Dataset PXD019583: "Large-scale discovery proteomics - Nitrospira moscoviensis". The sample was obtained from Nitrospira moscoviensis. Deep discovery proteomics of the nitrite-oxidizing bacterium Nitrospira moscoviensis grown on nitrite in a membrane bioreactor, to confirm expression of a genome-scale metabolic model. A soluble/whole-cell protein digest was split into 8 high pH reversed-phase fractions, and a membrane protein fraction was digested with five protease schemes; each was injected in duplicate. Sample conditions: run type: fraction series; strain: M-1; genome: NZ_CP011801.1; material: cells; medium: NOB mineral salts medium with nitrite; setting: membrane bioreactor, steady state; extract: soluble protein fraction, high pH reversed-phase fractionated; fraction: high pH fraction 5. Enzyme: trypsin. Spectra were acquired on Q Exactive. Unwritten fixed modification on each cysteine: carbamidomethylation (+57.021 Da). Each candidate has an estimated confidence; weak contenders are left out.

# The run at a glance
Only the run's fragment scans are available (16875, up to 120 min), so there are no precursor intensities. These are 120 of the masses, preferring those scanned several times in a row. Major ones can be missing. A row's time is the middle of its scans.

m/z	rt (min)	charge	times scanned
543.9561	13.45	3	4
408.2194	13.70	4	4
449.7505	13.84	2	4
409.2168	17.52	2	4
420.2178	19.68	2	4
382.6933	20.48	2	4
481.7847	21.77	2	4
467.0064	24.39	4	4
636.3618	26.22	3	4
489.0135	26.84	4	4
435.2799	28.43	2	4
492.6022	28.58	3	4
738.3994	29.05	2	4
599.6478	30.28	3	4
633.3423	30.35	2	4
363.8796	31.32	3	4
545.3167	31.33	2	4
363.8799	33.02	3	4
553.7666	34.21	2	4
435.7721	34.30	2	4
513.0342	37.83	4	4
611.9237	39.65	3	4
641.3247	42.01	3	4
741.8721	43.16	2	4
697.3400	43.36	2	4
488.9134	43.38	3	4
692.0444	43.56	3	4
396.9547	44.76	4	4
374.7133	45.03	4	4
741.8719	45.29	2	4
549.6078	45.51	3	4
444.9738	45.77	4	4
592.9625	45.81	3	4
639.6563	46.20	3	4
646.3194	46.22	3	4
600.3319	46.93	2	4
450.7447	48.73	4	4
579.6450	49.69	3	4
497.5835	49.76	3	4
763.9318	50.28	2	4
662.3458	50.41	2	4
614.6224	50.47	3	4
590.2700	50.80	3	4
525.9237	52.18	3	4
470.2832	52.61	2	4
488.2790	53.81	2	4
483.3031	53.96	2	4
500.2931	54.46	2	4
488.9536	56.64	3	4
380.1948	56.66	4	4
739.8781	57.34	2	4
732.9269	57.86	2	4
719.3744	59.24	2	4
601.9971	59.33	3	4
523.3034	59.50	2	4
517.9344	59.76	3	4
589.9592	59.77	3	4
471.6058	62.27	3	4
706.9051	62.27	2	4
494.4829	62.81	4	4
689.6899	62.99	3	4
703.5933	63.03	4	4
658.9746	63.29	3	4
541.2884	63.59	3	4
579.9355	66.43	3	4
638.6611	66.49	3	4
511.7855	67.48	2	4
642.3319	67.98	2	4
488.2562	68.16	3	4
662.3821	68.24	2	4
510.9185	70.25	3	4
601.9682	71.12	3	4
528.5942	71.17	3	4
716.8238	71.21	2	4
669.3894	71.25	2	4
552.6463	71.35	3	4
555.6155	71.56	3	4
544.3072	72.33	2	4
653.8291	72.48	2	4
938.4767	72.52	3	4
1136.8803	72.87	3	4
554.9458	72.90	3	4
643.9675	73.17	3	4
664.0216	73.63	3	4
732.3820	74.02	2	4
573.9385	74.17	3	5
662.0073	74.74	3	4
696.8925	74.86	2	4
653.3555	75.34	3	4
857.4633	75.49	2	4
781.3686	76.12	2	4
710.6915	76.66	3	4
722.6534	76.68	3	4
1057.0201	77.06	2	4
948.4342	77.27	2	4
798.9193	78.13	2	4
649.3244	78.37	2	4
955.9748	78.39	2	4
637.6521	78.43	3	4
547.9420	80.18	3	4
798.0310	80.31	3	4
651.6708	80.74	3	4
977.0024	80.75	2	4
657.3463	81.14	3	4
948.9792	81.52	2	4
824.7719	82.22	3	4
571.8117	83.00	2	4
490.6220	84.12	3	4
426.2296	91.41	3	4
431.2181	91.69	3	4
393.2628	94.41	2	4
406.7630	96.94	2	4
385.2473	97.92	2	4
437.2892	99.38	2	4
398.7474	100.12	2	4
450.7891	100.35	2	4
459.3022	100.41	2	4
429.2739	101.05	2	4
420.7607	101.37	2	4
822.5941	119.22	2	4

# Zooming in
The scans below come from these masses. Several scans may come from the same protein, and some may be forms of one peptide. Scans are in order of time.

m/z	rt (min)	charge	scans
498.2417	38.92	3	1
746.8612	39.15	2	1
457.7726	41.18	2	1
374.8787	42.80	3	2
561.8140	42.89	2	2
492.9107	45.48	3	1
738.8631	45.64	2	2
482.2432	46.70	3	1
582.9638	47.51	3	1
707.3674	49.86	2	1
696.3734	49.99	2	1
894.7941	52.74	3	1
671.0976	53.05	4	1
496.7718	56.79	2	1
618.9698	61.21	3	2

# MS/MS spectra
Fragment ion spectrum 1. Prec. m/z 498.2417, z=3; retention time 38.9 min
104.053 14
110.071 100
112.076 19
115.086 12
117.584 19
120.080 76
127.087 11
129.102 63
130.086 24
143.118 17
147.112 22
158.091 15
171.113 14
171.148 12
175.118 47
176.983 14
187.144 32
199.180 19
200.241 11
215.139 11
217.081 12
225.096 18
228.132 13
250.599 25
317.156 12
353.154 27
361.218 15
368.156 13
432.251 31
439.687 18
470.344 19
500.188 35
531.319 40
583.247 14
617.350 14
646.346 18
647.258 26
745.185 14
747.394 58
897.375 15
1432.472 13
Best candidate: HSGAM(ox)FVTDVAVSR
Match confidence: 0.99
Source protein: Nitrogen regulatory protein P-II (glnB, A0A0K2GFB2)
Interpreted peaks:
104.053 14 immonium M
110.071 100 immonium H
112.076 19 ?
115.086 12 ?
117.584 19 ?
120.080 76 immonium F
127.087 11 ?
129.102 63 ?
130.086 24 ?
143.118 17 internal VA-CO
147.112 22 ?
158.091 15 y1-NH3
171.113 14 internal VA
171.148 12 ?
175.118 47 y1
176.983 14 ?
187.144 32 ?
199.180 19 ?
200.241 11 ?
215.139 11 ?
217.081 12 internal TD
225.096 18 b2
228.132 13 ?
250.599 25 b5(2+)
317.156 12 ?
353.154 27 b4
361.218 15 y3
368.156 13 ?
432.251 31 y4
439.687 18 ?
470.344 19 ?
500.188 35 b5
531.319 40 y5
583.247 14 ?
617.350 14 ?
646.346 18 y6
647.258 26 b6
745.185 14 ?
747.394 58 y7
897.375 15 ?
1432.472 13 ?

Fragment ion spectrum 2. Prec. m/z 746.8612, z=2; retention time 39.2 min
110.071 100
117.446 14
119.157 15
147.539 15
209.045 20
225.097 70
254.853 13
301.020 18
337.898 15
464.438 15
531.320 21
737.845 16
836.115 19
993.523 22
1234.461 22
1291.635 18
Best candidate: HSGAM(ox)FVTDVAVSR
Match confidence: 0.60
Source protein: Nitrogen regulatory protein P-II (glnB, A0A0K2GFB2), if the peptide is right
Interpreted peaks:
110.071 100 immonium H
117.446 14 ?
119.157 15 ?
147.539 15 ?
209.045 20 ?
225.097 70 b2
254.853 13 ?
301.020 18 ?
337.898 15 ?
464.438 15 ?
531.320 21 y5
737.845 16 parent-H2O(2+)
836.115 19 ?
993.523 22 y9
1234.461 22 ?
1291.635 18 ?

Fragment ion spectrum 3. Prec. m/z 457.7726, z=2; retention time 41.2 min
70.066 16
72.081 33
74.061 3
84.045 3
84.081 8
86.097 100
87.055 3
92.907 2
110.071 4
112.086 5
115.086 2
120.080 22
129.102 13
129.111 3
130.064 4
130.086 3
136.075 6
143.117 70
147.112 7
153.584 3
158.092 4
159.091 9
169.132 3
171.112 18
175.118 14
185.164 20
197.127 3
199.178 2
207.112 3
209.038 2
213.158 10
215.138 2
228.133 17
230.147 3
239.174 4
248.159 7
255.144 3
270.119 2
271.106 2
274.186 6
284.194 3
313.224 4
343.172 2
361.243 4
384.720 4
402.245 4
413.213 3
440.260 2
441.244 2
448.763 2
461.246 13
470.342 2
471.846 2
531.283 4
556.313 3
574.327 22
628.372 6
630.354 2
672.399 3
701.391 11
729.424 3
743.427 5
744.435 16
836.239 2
Best candidate: GLGLLTNAR
Match confidence: 0.99
Source protein: L-2-hydroxyglutarate oxidase (NITMOv2_3317, A0A0K2GFH2)
Interpreted peaks:
70.066 16 ?
72.081 33 ?
74.061 3 immonium T
84.045 3 ?
84.081 8 ?
86.097 100 immonium L/I
87.055 3 immonium N
92.907 2 ?
110.071 4 ?
112.086 5 immonium R-NH3
115.086 2 ?
120.080 22 ?
129.102 13 ?
129.111 3 immonium R
130.064 4 ?
130.086 3 ?
136.075 6 ?
143.117 70 a2
147.112 7 ?
153.584 3 ?
158.092 4 y1-NH3
159.091 9 ?
169.132 3 ?
171.112 18 b2
175.118 14 y1
185.164 20 ?
197.127 3 internal LT-H2O
199.178 2 ?
207.112 3 ?
209.038 2 ?
213.158 10 ?
215.138 2 internal LT
228.133 17 b3
230.147 3 ?
239.174 4 ?
248.159 7 ?
255.144 3 ?
270.119 2 ?
271.106 2 ?
274.186 6 ?
284.194 3 internal LGL
313.224 4 ?
343.172 2 y3-NH3
361.243 4 ?
384.720 4 ?
402.245 4 ?
413.213 3 ?
440.260 2 ?
441.244 2 ?
448.763 2 parent-H2O(2+)
461.246 13 y4
470.342 2 ?
471.846 2 ?
531.283 4 ?
556.313 3 y5-H2O
574.327 22 y5
628.372 6 ?
630.354 2 ?
672.399 3 ?
701.391 11 ?
729.424 3 ?
743.427 5 ?
744.435 16 y7
836.239 2 ?

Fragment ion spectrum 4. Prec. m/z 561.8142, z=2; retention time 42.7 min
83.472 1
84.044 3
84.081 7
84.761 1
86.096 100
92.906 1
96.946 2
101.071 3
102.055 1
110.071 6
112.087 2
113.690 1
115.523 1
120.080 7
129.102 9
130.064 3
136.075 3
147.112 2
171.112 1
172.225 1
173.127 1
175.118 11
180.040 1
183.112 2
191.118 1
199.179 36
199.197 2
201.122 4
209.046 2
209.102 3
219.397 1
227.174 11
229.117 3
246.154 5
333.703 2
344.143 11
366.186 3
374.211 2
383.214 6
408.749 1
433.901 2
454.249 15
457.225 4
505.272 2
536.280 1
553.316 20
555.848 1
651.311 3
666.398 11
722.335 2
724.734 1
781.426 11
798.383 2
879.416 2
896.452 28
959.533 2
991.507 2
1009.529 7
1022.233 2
Best candidate: ILDDIVAHAR
Match confidence: 0.99
Source protein: MPN domain-containing protein (NITMOv2_2403, A0A0K2GCZ1)
Interpreted peaks:
83.472 1 ?
84.044 3 ?
84.081 7 ?
84.761 1 ?
86.096 100 immonium L/I
92.906 1 ?
96.946 2 ?
101.071 3 ?
102.055 1 ?
110.071 6 immonium H
112.087 2 immonium R-NH3
113.690 1 ?
115.523 1 ?
120.080 7 ?
129.102 9 ?
130.064 3 ?
136.075 3 ?
147.112 2 ?
171.112 1 internal VA
172.225 1 ?
173.127 1 ?
175.118 11 y1
180.040 1 ?
183.112 2 ?
191.118 1 ?
199.179 36 a2
199.197 2 ?
201.122 4 internal LD-CO
209.046 2 ?
209.102 3 internal AH
219.397 1 ?
227.174 11 b2
229.117 3 internal LD
246.154 5 y2
333.703 2 y6(2+)
344.143 11 internal LDD
366.186 3 y3-NH3
374.211 2 ?
383.214 6 y3
408.749 1 ?
433.901 2 ?
454.249 15 y4
457.225 4 b4
505.272 2 y9(2+)
536.280 1 ?
553.316 20 y5
555.848 1 ?
651.311 3 ?
666.398 11 y6
722.335 2 ?
724.734 1 ?
781.426 11 y7
798.383 2 ?
879.416 2 ?
896.452 28 y8
959.533 2 ?
991.507 2 ?
1009.529 7 y9
1022.233 2 ?

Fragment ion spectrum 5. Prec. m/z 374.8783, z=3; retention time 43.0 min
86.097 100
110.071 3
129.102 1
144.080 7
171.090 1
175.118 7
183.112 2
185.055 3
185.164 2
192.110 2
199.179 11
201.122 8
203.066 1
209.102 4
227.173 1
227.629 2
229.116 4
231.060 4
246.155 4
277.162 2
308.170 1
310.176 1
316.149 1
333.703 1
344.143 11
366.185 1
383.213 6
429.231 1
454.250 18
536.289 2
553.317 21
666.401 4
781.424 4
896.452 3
The same neutral mass as scan 4, in a different charge state and at about the same time. Recurring here: scan 4's y2, y3, y4, y5, y6, y6(2+), y7 and y8.
Best candidate: ILDDIVAHAR
Match confidence: 0.99
Source protein: MPN domain-containing protein (NITMOv2_2403, A0A0K2GCZ1)
Interpreted peaks:
86.097 100 immonium L/I
110.071 3 immonium H
129.102 1 ?
144.080 7 ?
171.090 1 ?
175.118 7 y1
183.112 2 ?
185.055 3 ?
185.164 2 ?
192.110 2 y3(2+)
199.179 11 a2
201.122 8 internal LD-CO
203.066 1 internal DD-CO
209.102 4 internal AH
227.173 1 b2
227.629 2 y4(2+)
229.116 4 internal LD
231.060 4 internal DD
246.155 4 y2
277.162 2 y5(2+)
308.170 1 internal VAH
310.176 1 ?
316.149 1 ?
333.703 1 y6(2+)
344.143 11 internal LDD
366.185 1 y3-NH3
383.213 6 y3
429.231 1 ?
454.250 18 y4
536.289 2 y5-NH3
553.317 21 y5
666.401 4 y6
781.424 4 y7
896.452 3 y8

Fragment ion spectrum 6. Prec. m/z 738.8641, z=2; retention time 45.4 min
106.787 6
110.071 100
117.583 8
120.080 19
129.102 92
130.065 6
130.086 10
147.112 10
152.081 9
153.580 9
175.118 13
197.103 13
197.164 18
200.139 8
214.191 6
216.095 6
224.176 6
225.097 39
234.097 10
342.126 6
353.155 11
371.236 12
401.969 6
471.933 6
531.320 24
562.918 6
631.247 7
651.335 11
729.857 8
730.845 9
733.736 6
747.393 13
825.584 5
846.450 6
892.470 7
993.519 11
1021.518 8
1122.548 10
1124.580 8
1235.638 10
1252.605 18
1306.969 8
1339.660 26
Against scan 1, this peptide measures about 15.99 Da lighter. The peaks in common include scan 1's b2, b4, y1, y5 and y7.
Best candidate: HSGAMFVTDVAVSR
Match confidence: 0.99
Source protein: Nitrogen regulatory protein P-II (glnB, A0A0K2GFB2)
Interpreted peaks:
106.787 6 ?
110.071 100 immonium H
117.583 8 ?
120.080 19 immonium F
129.102 92 ?
130.065 6 ?
130.086 10 ?
147.112 10 ?
152.081 9 ?
153.580 9 ?
175.118 13 y1
197.103 13 a2
197.164 18 ?
200.139 8 ?
214.191 6 ?
216.095 6 internal SGA
224.176 6 ?
225.097 39 b2
234.097 10 ?
342.126 6 ?
353.155 11 b4
371.236 12 ?
401.969 6 ?
471.933 6 ?
531.320 24 y5
562.918 6 ?
631.247 7 ?
651.335 11 ?
729.857 8 parent-H2O(2+)
730.845 9 ?
733.736 6 ?
747.393 13 y7
825.584 5 ?
846.450 6 y8
892.470 7 ?
993.519 11 y9
1021.518 8 ?
1122.548 10 ?
1124.580 8 y10
1235.638 10 ?
1252.605 18 y12
1306.969 8 ?
1339.660 26 y13

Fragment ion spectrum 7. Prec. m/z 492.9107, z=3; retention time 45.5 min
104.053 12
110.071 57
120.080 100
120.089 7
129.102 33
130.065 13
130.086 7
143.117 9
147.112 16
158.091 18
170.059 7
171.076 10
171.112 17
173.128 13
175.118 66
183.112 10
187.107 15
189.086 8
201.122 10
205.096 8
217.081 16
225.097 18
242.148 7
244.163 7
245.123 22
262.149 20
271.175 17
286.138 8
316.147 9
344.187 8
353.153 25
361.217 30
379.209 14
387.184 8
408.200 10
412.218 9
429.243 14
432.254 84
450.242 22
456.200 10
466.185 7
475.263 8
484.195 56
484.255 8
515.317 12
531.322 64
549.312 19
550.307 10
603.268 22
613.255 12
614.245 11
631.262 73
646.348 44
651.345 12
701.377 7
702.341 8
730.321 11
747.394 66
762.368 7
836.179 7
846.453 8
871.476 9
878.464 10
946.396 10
Same neutral mass as scan 6, in a different charge state and at about the same time. Recurring here: that scan's b2, b4, y1, y5 and y7.
Best candidate: HSGAMFVTDVAVSR
Match confidence: 0.99
Source protein: Nitrogen regulatory protein P-II (glnB, A0A0K2GFB2)
Interpreted peaks:
104.053 12 immonium M
110.071 57 immonium H
120.080 100 immonium F
120.089 7 ?
129.102 33 ?
130.065 13 ?
130.086 7 ?
143.117 9 internal VA-CO
147.112 16 ?
158.091 18 y1-NH3
170.059 7 ?
171.076 10 ?
171.112 17 internal VA
173.128 13 internal VT-CO
175.118 66 y1
183.112 10 internal VT-H2O
187.107 15 internal VS
189.086 8 internal TD-CO
201.122 10 internal VT
205.096 8 ?
217.081 16 internal TD
225.097 18 b2
242.148 7 ?
244.163 7 ?
245.123 22 y2-NH3
262.149 20 y2
271.175 17 ?
286.138 8 internal DVA
316.147 9 internal VTD
344.187 8 y3-NH3
353.153 25 b4
361.217 30 y3
379.209 14 ?
387.184 8 internal TDVA
408.200 10 ?
412.218 9 ?
429.243 14 ?
432.254 84 y4
450.242 22 ?
456.200 10 a5
466.185 7 b5-H2O
475.263 8 ?
484.195 56 b5
484.255 8 ?
515.317 12 ?
531.322 64 y5
549.312 19 ?
550.307 10 ?
603.268 22 a6
613.255 12 b6-H2O
614.245 11 ?
631.262 73 b6
646.348 44 y6
651.345 12 ?
701.377 7 ?
702.341 8 ?
730.321 11 ?
747.394 66 y7
762.368 7 ?
836.179 7 ?
846.453 8 ?
871.476 9 ?
878.464 10 ?
946.396 10 b9
Further peaks fit a co-eluting peptide: KVSNPASLEVAGFR [z=3] - 379.209 y3; 429.243 b4; 450.242 y4; 549.312 y5; 878.464 y8

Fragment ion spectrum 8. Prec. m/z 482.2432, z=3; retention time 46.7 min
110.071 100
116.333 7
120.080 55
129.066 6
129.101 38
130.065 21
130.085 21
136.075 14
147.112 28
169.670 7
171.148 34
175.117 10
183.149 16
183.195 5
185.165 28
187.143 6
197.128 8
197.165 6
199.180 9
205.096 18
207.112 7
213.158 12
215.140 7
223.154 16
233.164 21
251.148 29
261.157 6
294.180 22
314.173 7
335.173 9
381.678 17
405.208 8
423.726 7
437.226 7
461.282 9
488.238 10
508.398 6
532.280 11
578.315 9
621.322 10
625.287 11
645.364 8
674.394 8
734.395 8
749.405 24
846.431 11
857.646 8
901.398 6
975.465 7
Best candidate: HLTGTDHIFEFK
Match confidence: 0.90
Source protein: Toxin-antitoxin system, toxin component, RelE family (NITMOv2_1378, A0A0K2GA31)
Interpreted peaks:
110.071 100 immonium H
116.333 7 ?
120.080 55 immonium F
129.066 6 ?
129.101 38 y1-H2O
130.065 21 ?
130.085 21 y1-NH3
136.075 14 ?
147.112 28 y1
169.670 7 ?
171.148 34 ?
175.117 10 ?
183.149 16 ?
183.195 5 ?
185.165 28 ?
187.143 6 internal LT-CO
197.128 8 internal LT-H2O
197.165 6 ?
199.180 9 ?
205.096 18 ?
207.112 7 ?
213.158 12 ?
215.140 7 internal LT
223.154 16 a2
233.164 21 internal IF-CO
251.148 29 b2
261.157 6 internal IF
294.180 22 y2
314.173 7 ?
335.173 9 ?
381.678 17 b7(2+)
405.208 8 y3-H2O
423.726 7 ?
437.226 7 ?
461.282 9 ?
488.238 10 ?
508.398 6 ?
532.280 11 ?
578.315 9 ?
621.322 10 ?
625.287 11 b6
645.364 8 ?
674.394 8 ?
734.395 8 ?
749.405 24 ?
846.431 11 ?
857.646 8 ?
901.398 6 ?
975.465 7 ?

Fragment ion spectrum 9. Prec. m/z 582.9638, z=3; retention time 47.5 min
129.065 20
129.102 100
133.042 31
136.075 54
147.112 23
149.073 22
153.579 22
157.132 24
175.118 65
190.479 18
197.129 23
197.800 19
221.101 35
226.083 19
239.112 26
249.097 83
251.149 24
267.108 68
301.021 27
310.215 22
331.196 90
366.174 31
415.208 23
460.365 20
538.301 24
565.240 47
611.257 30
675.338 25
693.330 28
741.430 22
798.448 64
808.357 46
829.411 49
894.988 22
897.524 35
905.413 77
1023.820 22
Best candidate: M(ox)KPVIGVTPDFNAGER
Match confidence: 0.90
Source protein: gamma-glutamyl-gamma-aminobutyrate hydrolase (NITMOv2_0185, A0A0K2G6R9)
Interpreted peaks:
129.065 20 ?
129.102 100 ?
133.042 31 ?
136.075 54 ?
147.112 23 ?
149.073 22 ?
153.579 22 ?
157.132 24 ?
175.118 65 y1
190.479 18 ?
197.129 23 ?
197.800 19 ?
221.101 35 ?
226.083 19 ?
239.112 26 ?
249.097 83 ?
251.149 24 ?
267.108 68 ?
301.021 27 ?
310.215 22 ?
331.196 90 ?
366.174 31 ?
415.208 23 ?
460.365 20 ?
538.301 24 ?
565.240 47 ?
611.257 30 ?
675.338 25 ?
693.330 28 y6
741.430 22 b7
798.448 64 ?
808.357 46 y7
829.411 49 ?
894.988 22 ?
897.524 35 ?
905.413 77 y8
1023.820 22 ?

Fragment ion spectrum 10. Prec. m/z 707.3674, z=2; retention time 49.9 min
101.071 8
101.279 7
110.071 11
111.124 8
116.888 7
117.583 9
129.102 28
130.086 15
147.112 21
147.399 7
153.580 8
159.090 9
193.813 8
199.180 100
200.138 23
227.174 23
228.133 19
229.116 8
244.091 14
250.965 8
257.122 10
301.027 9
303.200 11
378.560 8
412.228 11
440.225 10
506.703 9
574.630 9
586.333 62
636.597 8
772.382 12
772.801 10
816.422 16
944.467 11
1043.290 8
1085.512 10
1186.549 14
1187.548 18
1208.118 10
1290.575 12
Best candidate: IIDQQTEPWGVK
Match confidence: 0.99
Source protein: Protein QmcA (NITMOv2_0375, A0A0K2G754)
Interpreted peaks:
101.071 8 immonium Q
101.279 7 ?
110.071 11 ?
111.124 8 ?
116.888 7 ?
117.583 9 ?
129.102 28 y1-H2O
130.086 15 y1-NH3
147.112 21 y1
147.399 7 ?
153.580 8 ?
159.090 9 immonium W
193.813 8 ?
199.180 100 a2
200.138 23 ?
227.174 23 b2
228.133 19 ?
229.116 8 internal ID
244.091 14 internal DQ
250.965 8 ?
257.122 10 internal QQ
301.027 9 ?
303.200 11 y3
378.560 8 ?
412.228 11 ?
440.225 10 internal PWGV
506.703 9 ?
574.630 9 ?
586.333 62 y5
636.597 8 ?
772.382 12 ?
772.801 10 ?
816.422 16 y7
944.467 11 y8
1043.290 8 ?
1085.512 10 ?
1186.549 14 ?
1187.548 18 y10
1208.118 10 ?
1290.575 12 ?

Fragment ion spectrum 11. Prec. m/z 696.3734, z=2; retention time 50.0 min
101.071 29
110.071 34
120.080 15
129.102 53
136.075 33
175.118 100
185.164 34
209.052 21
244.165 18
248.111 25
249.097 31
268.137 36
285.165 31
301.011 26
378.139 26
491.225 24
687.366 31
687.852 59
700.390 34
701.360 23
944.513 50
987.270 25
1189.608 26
Best candidate: QRYPFPLVSER
Match confidence: 0.90
Source protein: gamma-glutamyl-gamma-aminobutyrate hydrolase (NITMOv2_0185, A0A0K2G6R9)
Interpreted peaks:
101.071 29 a1
110.071 34 ?
120.080 15 immonium F
129.102 53 ?
136.075 33 immonium Y
175.118 100 y1
185.164 34 ?
209.052 21 ?
244.165 18 ?
248.111 25 ?
249.097 31 ?
268.137 36 b2-NH3
285.165 31 b2
301.011 26 ?
378.139 26 ?
491.225 24 ?
687.366 31 parent-H2O(2+)
687.852 59 parent-NH3(2+)
700.390 34 y6
701.360 23 ?
944.513 50 y8
987.270 25 ?
1189.608 26 ?

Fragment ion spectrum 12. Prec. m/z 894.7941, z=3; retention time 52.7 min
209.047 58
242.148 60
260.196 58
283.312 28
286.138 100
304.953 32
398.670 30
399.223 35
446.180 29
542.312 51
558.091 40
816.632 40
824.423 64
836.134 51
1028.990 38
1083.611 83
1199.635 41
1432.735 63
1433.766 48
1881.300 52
Best candidate: GLDLQVVYHSHPHDPARPSVTDIK with an M+1 precursor
Match confidence: 0.60
Source protein: MPN domain-containing protein (NITMOv2_2403, A0A0K2GCZ1), if the peptide is right
Interpreted peaks:
209.047 58 ?
242.148 60 ?
260.196 58 y2
283.312 28 ?
286.138 100 b3
304.953 32 ?
398.670 30 ?
399.223 35 b4
446.180 29 ?
542.312 51 y10(2+)
558.091 40 ?
816.632 40 ?
824.423 64 ?
836.134 51 ?
1028.990 38 ?
1083.611 83 y10
1199.635 41 ?
1432.735 63 y13
1433.766 48 ?
1881.300 52 ?

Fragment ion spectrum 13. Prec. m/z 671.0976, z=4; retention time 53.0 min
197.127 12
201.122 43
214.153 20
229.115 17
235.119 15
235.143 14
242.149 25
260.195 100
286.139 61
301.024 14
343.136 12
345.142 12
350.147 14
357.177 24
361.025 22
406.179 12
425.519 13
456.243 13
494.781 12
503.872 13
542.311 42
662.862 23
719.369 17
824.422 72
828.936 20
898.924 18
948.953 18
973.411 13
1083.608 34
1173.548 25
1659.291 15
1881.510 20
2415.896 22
Best candidate: GLDLQVVYHSHPHDPARPSVTDIK
Match confidence: 0.60
Source protein: MPN domain-containing protein (NITMOv2_2403, A0A0K2GCZ1), if the peptide is right
Interpreted peaks:
197.127 12 ?
201.122 43 ?
214.153 20 ?
229.115 17 ?
235.119 15 ?
235.143 14 ?
242.149 25 ?
260.195 100 y2
286.139 61 b3
301.024 14 ?
343.136 12 ?
345.142 12 ?
350.147 14 internal PHD
357.177 24 internal DLQ
361.025 22 ?
406.179 12 ?
425.519 13 ?
456.243 13 internal DLQV
494.781 12 ?
503.872 13 ?
542.311 42 y10(2+)
662.862 23 ?
719.369 17 ?
824.422 72 ?
828.936 20 y15(2+)
898.924 18 ?
948.953 18 ?
973.411 13 ?
1083.608 34 y10
1173.548 25 ?
1659.291 15 ?
1881.510 20 ?
2415.896 22 ?

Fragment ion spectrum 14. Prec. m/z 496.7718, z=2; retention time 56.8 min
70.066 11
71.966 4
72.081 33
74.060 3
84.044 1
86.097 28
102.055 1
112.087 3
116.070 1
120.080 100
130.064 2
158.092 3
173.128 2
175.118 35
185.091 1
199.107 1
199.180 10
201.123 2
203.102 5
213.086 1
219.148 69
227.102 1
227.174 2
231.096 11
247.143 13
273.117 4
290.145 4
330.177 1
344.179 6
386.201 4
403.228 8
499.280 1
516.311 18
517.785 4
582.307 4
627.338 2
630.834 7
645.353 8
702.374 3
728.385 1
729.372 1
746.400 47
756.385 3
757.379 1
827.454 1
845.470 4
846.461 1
Best candidate: FVTELLDR
Match confidence: 0.99
Source protein: Nitrogen regulatory protein P-II (glnB, A0A0K2GFB2)
Interpreted peaks:
70.066 11 ?
71.966 4 ?
72.081 33 immonium V
74.060 3 immonium T
84.044 1 immonium E-H2O
86.097 28 immonium L/I
102.055 1 immonium E
112.087 3 immonium R-NH3
116.070 1 ?
120.080 100 immonium F
130.064 2 ?
158.092 3 y1-NH3
173.128 2 internal VT-CO
175.118 35 y1
185.091 1 ?
199.107 1 ?
199.180 10 internal LL-CO
201.123 2 internal VT
203.102 5 internal TE-CO
213.086 1 internal TE-H2O
219.148 69 a2
227.102 1 ?
227.174 2 internal LL
231.096 11 internal TE
247.143 13 b2
273.117 4 y2-NH3
290.145 4 y2
330.177 1 b3-H2O
344.179 6 internal TEL
386.201 4 y3-NH3
403.228 8 y3
499.280 1 y4-NH3
516.311 18 y4
517.785 4 ?
582.307 4 ?
627.338 2 y5-H2O
630.834 7 ?
645.353 8 y5
702.374 3 ?
728.385 1 y6-H2O
729.372 1 y6-NH3
746.400 47 y6
756.385 3 ?
757.379 1 ?
827.454 1 y7-H2O
845.470 4 y7
846.461 1 ?

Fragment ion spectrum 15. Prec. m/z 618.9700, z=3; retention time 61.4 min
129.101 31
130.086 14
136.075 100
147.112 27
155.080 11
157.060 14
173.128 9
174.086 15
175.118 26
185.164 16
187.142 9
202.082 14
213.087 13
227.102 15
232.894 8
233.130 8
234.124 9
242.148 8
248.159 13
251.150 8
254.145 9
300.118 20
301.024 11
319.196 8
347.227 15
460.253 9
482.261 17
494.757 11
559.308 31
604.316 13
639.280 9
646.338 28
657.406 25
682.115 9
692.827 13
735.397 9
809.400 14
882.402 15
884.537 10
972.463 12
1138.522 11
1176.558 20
Best candidate: NSGVLHAGFYYSPDSLK
Match confidence: 0.99
Source protein: L-2-hydroxyglutarate oxidase (NITMOv2_3317, A0A0K2GFH2)
Interpreted peaks:
129.101 31 y1-H2O
130.086 14 y1-NH3
136.075 100 immonium Y
147.112 27 y1
155.080 11 ?
157.060 14 ?
173.128 9 ?
174.086 15 a2
175.118 26 ?
185.164 16 ?
187.142 9 ?
202.082 14 b2
213.087 13 internal PD
227.102 15 ?
232.894 8 ?
233.130 8 ?
234.124 9 ?
242.148 8 ?
248.159 13 ?
251.150 8 internal LH
254.145 9 ?
300.118 20 internal SPD
301.024 11 ?
319.196 8 ?
347.227 15 y3
460.253 9 ?
482.261 17 ?
494.757 11 ?
559.308 31 y5
604.316 13 ?
639.280 9 ?
646.338 28 y6
657.406 25 ?
682.115 9 ?
692.827 13 y12(2+)
735.397 9 ?
809.400 14 y7
882.402 15 ?
884.537 10 ?
972.463 12 y8
1138.522 11 ?
1176.558 20 y10

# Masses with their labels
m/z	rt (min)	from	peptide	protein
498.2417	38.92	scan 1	HSGAM(ox)FVTDVAVSR	glnB
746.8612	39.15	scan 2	HSGAM(ox)FVTDVAVSR (uncertain)	glnB, if the peptide is right
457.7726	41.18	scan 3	GLGLLTNAR	L-2-hydroxyglutarate oxidase (A0A0K2GFH2)
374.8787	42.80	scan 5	ILDDIVAHAR	MPN domain-containing protein (A0A0K2GCZ1)
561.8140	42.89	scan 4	ILDDIVAHAR	MPN domain-containing protein (A0A0K2GCZ1)
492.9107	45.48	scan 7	HSGAMFVTDVAVSR	glnB
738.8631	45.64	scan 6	HSGAMFVTDVAVSR	glnB
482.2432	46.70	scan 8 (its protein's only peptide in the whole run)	HLTGTDHIFEFK	Toxin-antitoxin system, toxin component, RelE family (A0A0K2GA31) (rests on one peptide)
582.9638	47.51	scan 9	M(ox)KPVIGVTPDFNAGER	gamma-glutamyl-gamma-aminobutyrate hydrolase (A0A0K2G6R9)
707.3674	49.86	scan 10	IIDQQTEPWGVK	Protein QmcA (A0A0K2G754)
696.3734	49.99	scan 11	QRYPFPLVSER	gamma-glutamyl-gamma-aminobutyrate hydrolase (A0A0K2G6R9)
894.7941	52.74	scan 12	GLDLQVVYHSHPHDPARPSVTDIK with an M+1 precursor (uncertain)	MPN domain-containing protein (A0A0K2GCZ1), if the peptide is right
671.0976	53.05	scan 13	GLDLQVVYHSHPHDPARPSVTDIK (uncertain)	MPN domain-containing protein (A0A0K2GCZ1), if the peptide is right
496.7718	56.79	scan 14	FVTELLDR	glnB
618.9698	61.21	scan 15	NSGVLHAGFYYSPDSLK	L-2-hydroxyglutarate oxidase (A0A0K2GFH2)

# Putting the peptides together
- Scans 1, 6, 7 and 14: 2 peptides of Nitrogen regulatory protein P-II (glnB, A0A0K2GFB2). These scans cover residues 23-30 and 89-102 of its 109 residues. Scan 2 may belong here too.
- Scans 3 and 15: 2 peptides of L-2-hydroxyglutarate oxidase (NITMOv2_3317, A0A0K2GFH2). These scans cover residues 48-64 and 294-302 of its 399 residues.
- Scans 9 and 11: 2 peptides of gamma-glutamyl-gamma-aminobutyrate hydrolase (NITMOv2_0185, A0A0K2G6R9). These scans cover residues 1-16 and 83-93 of its 246 residues.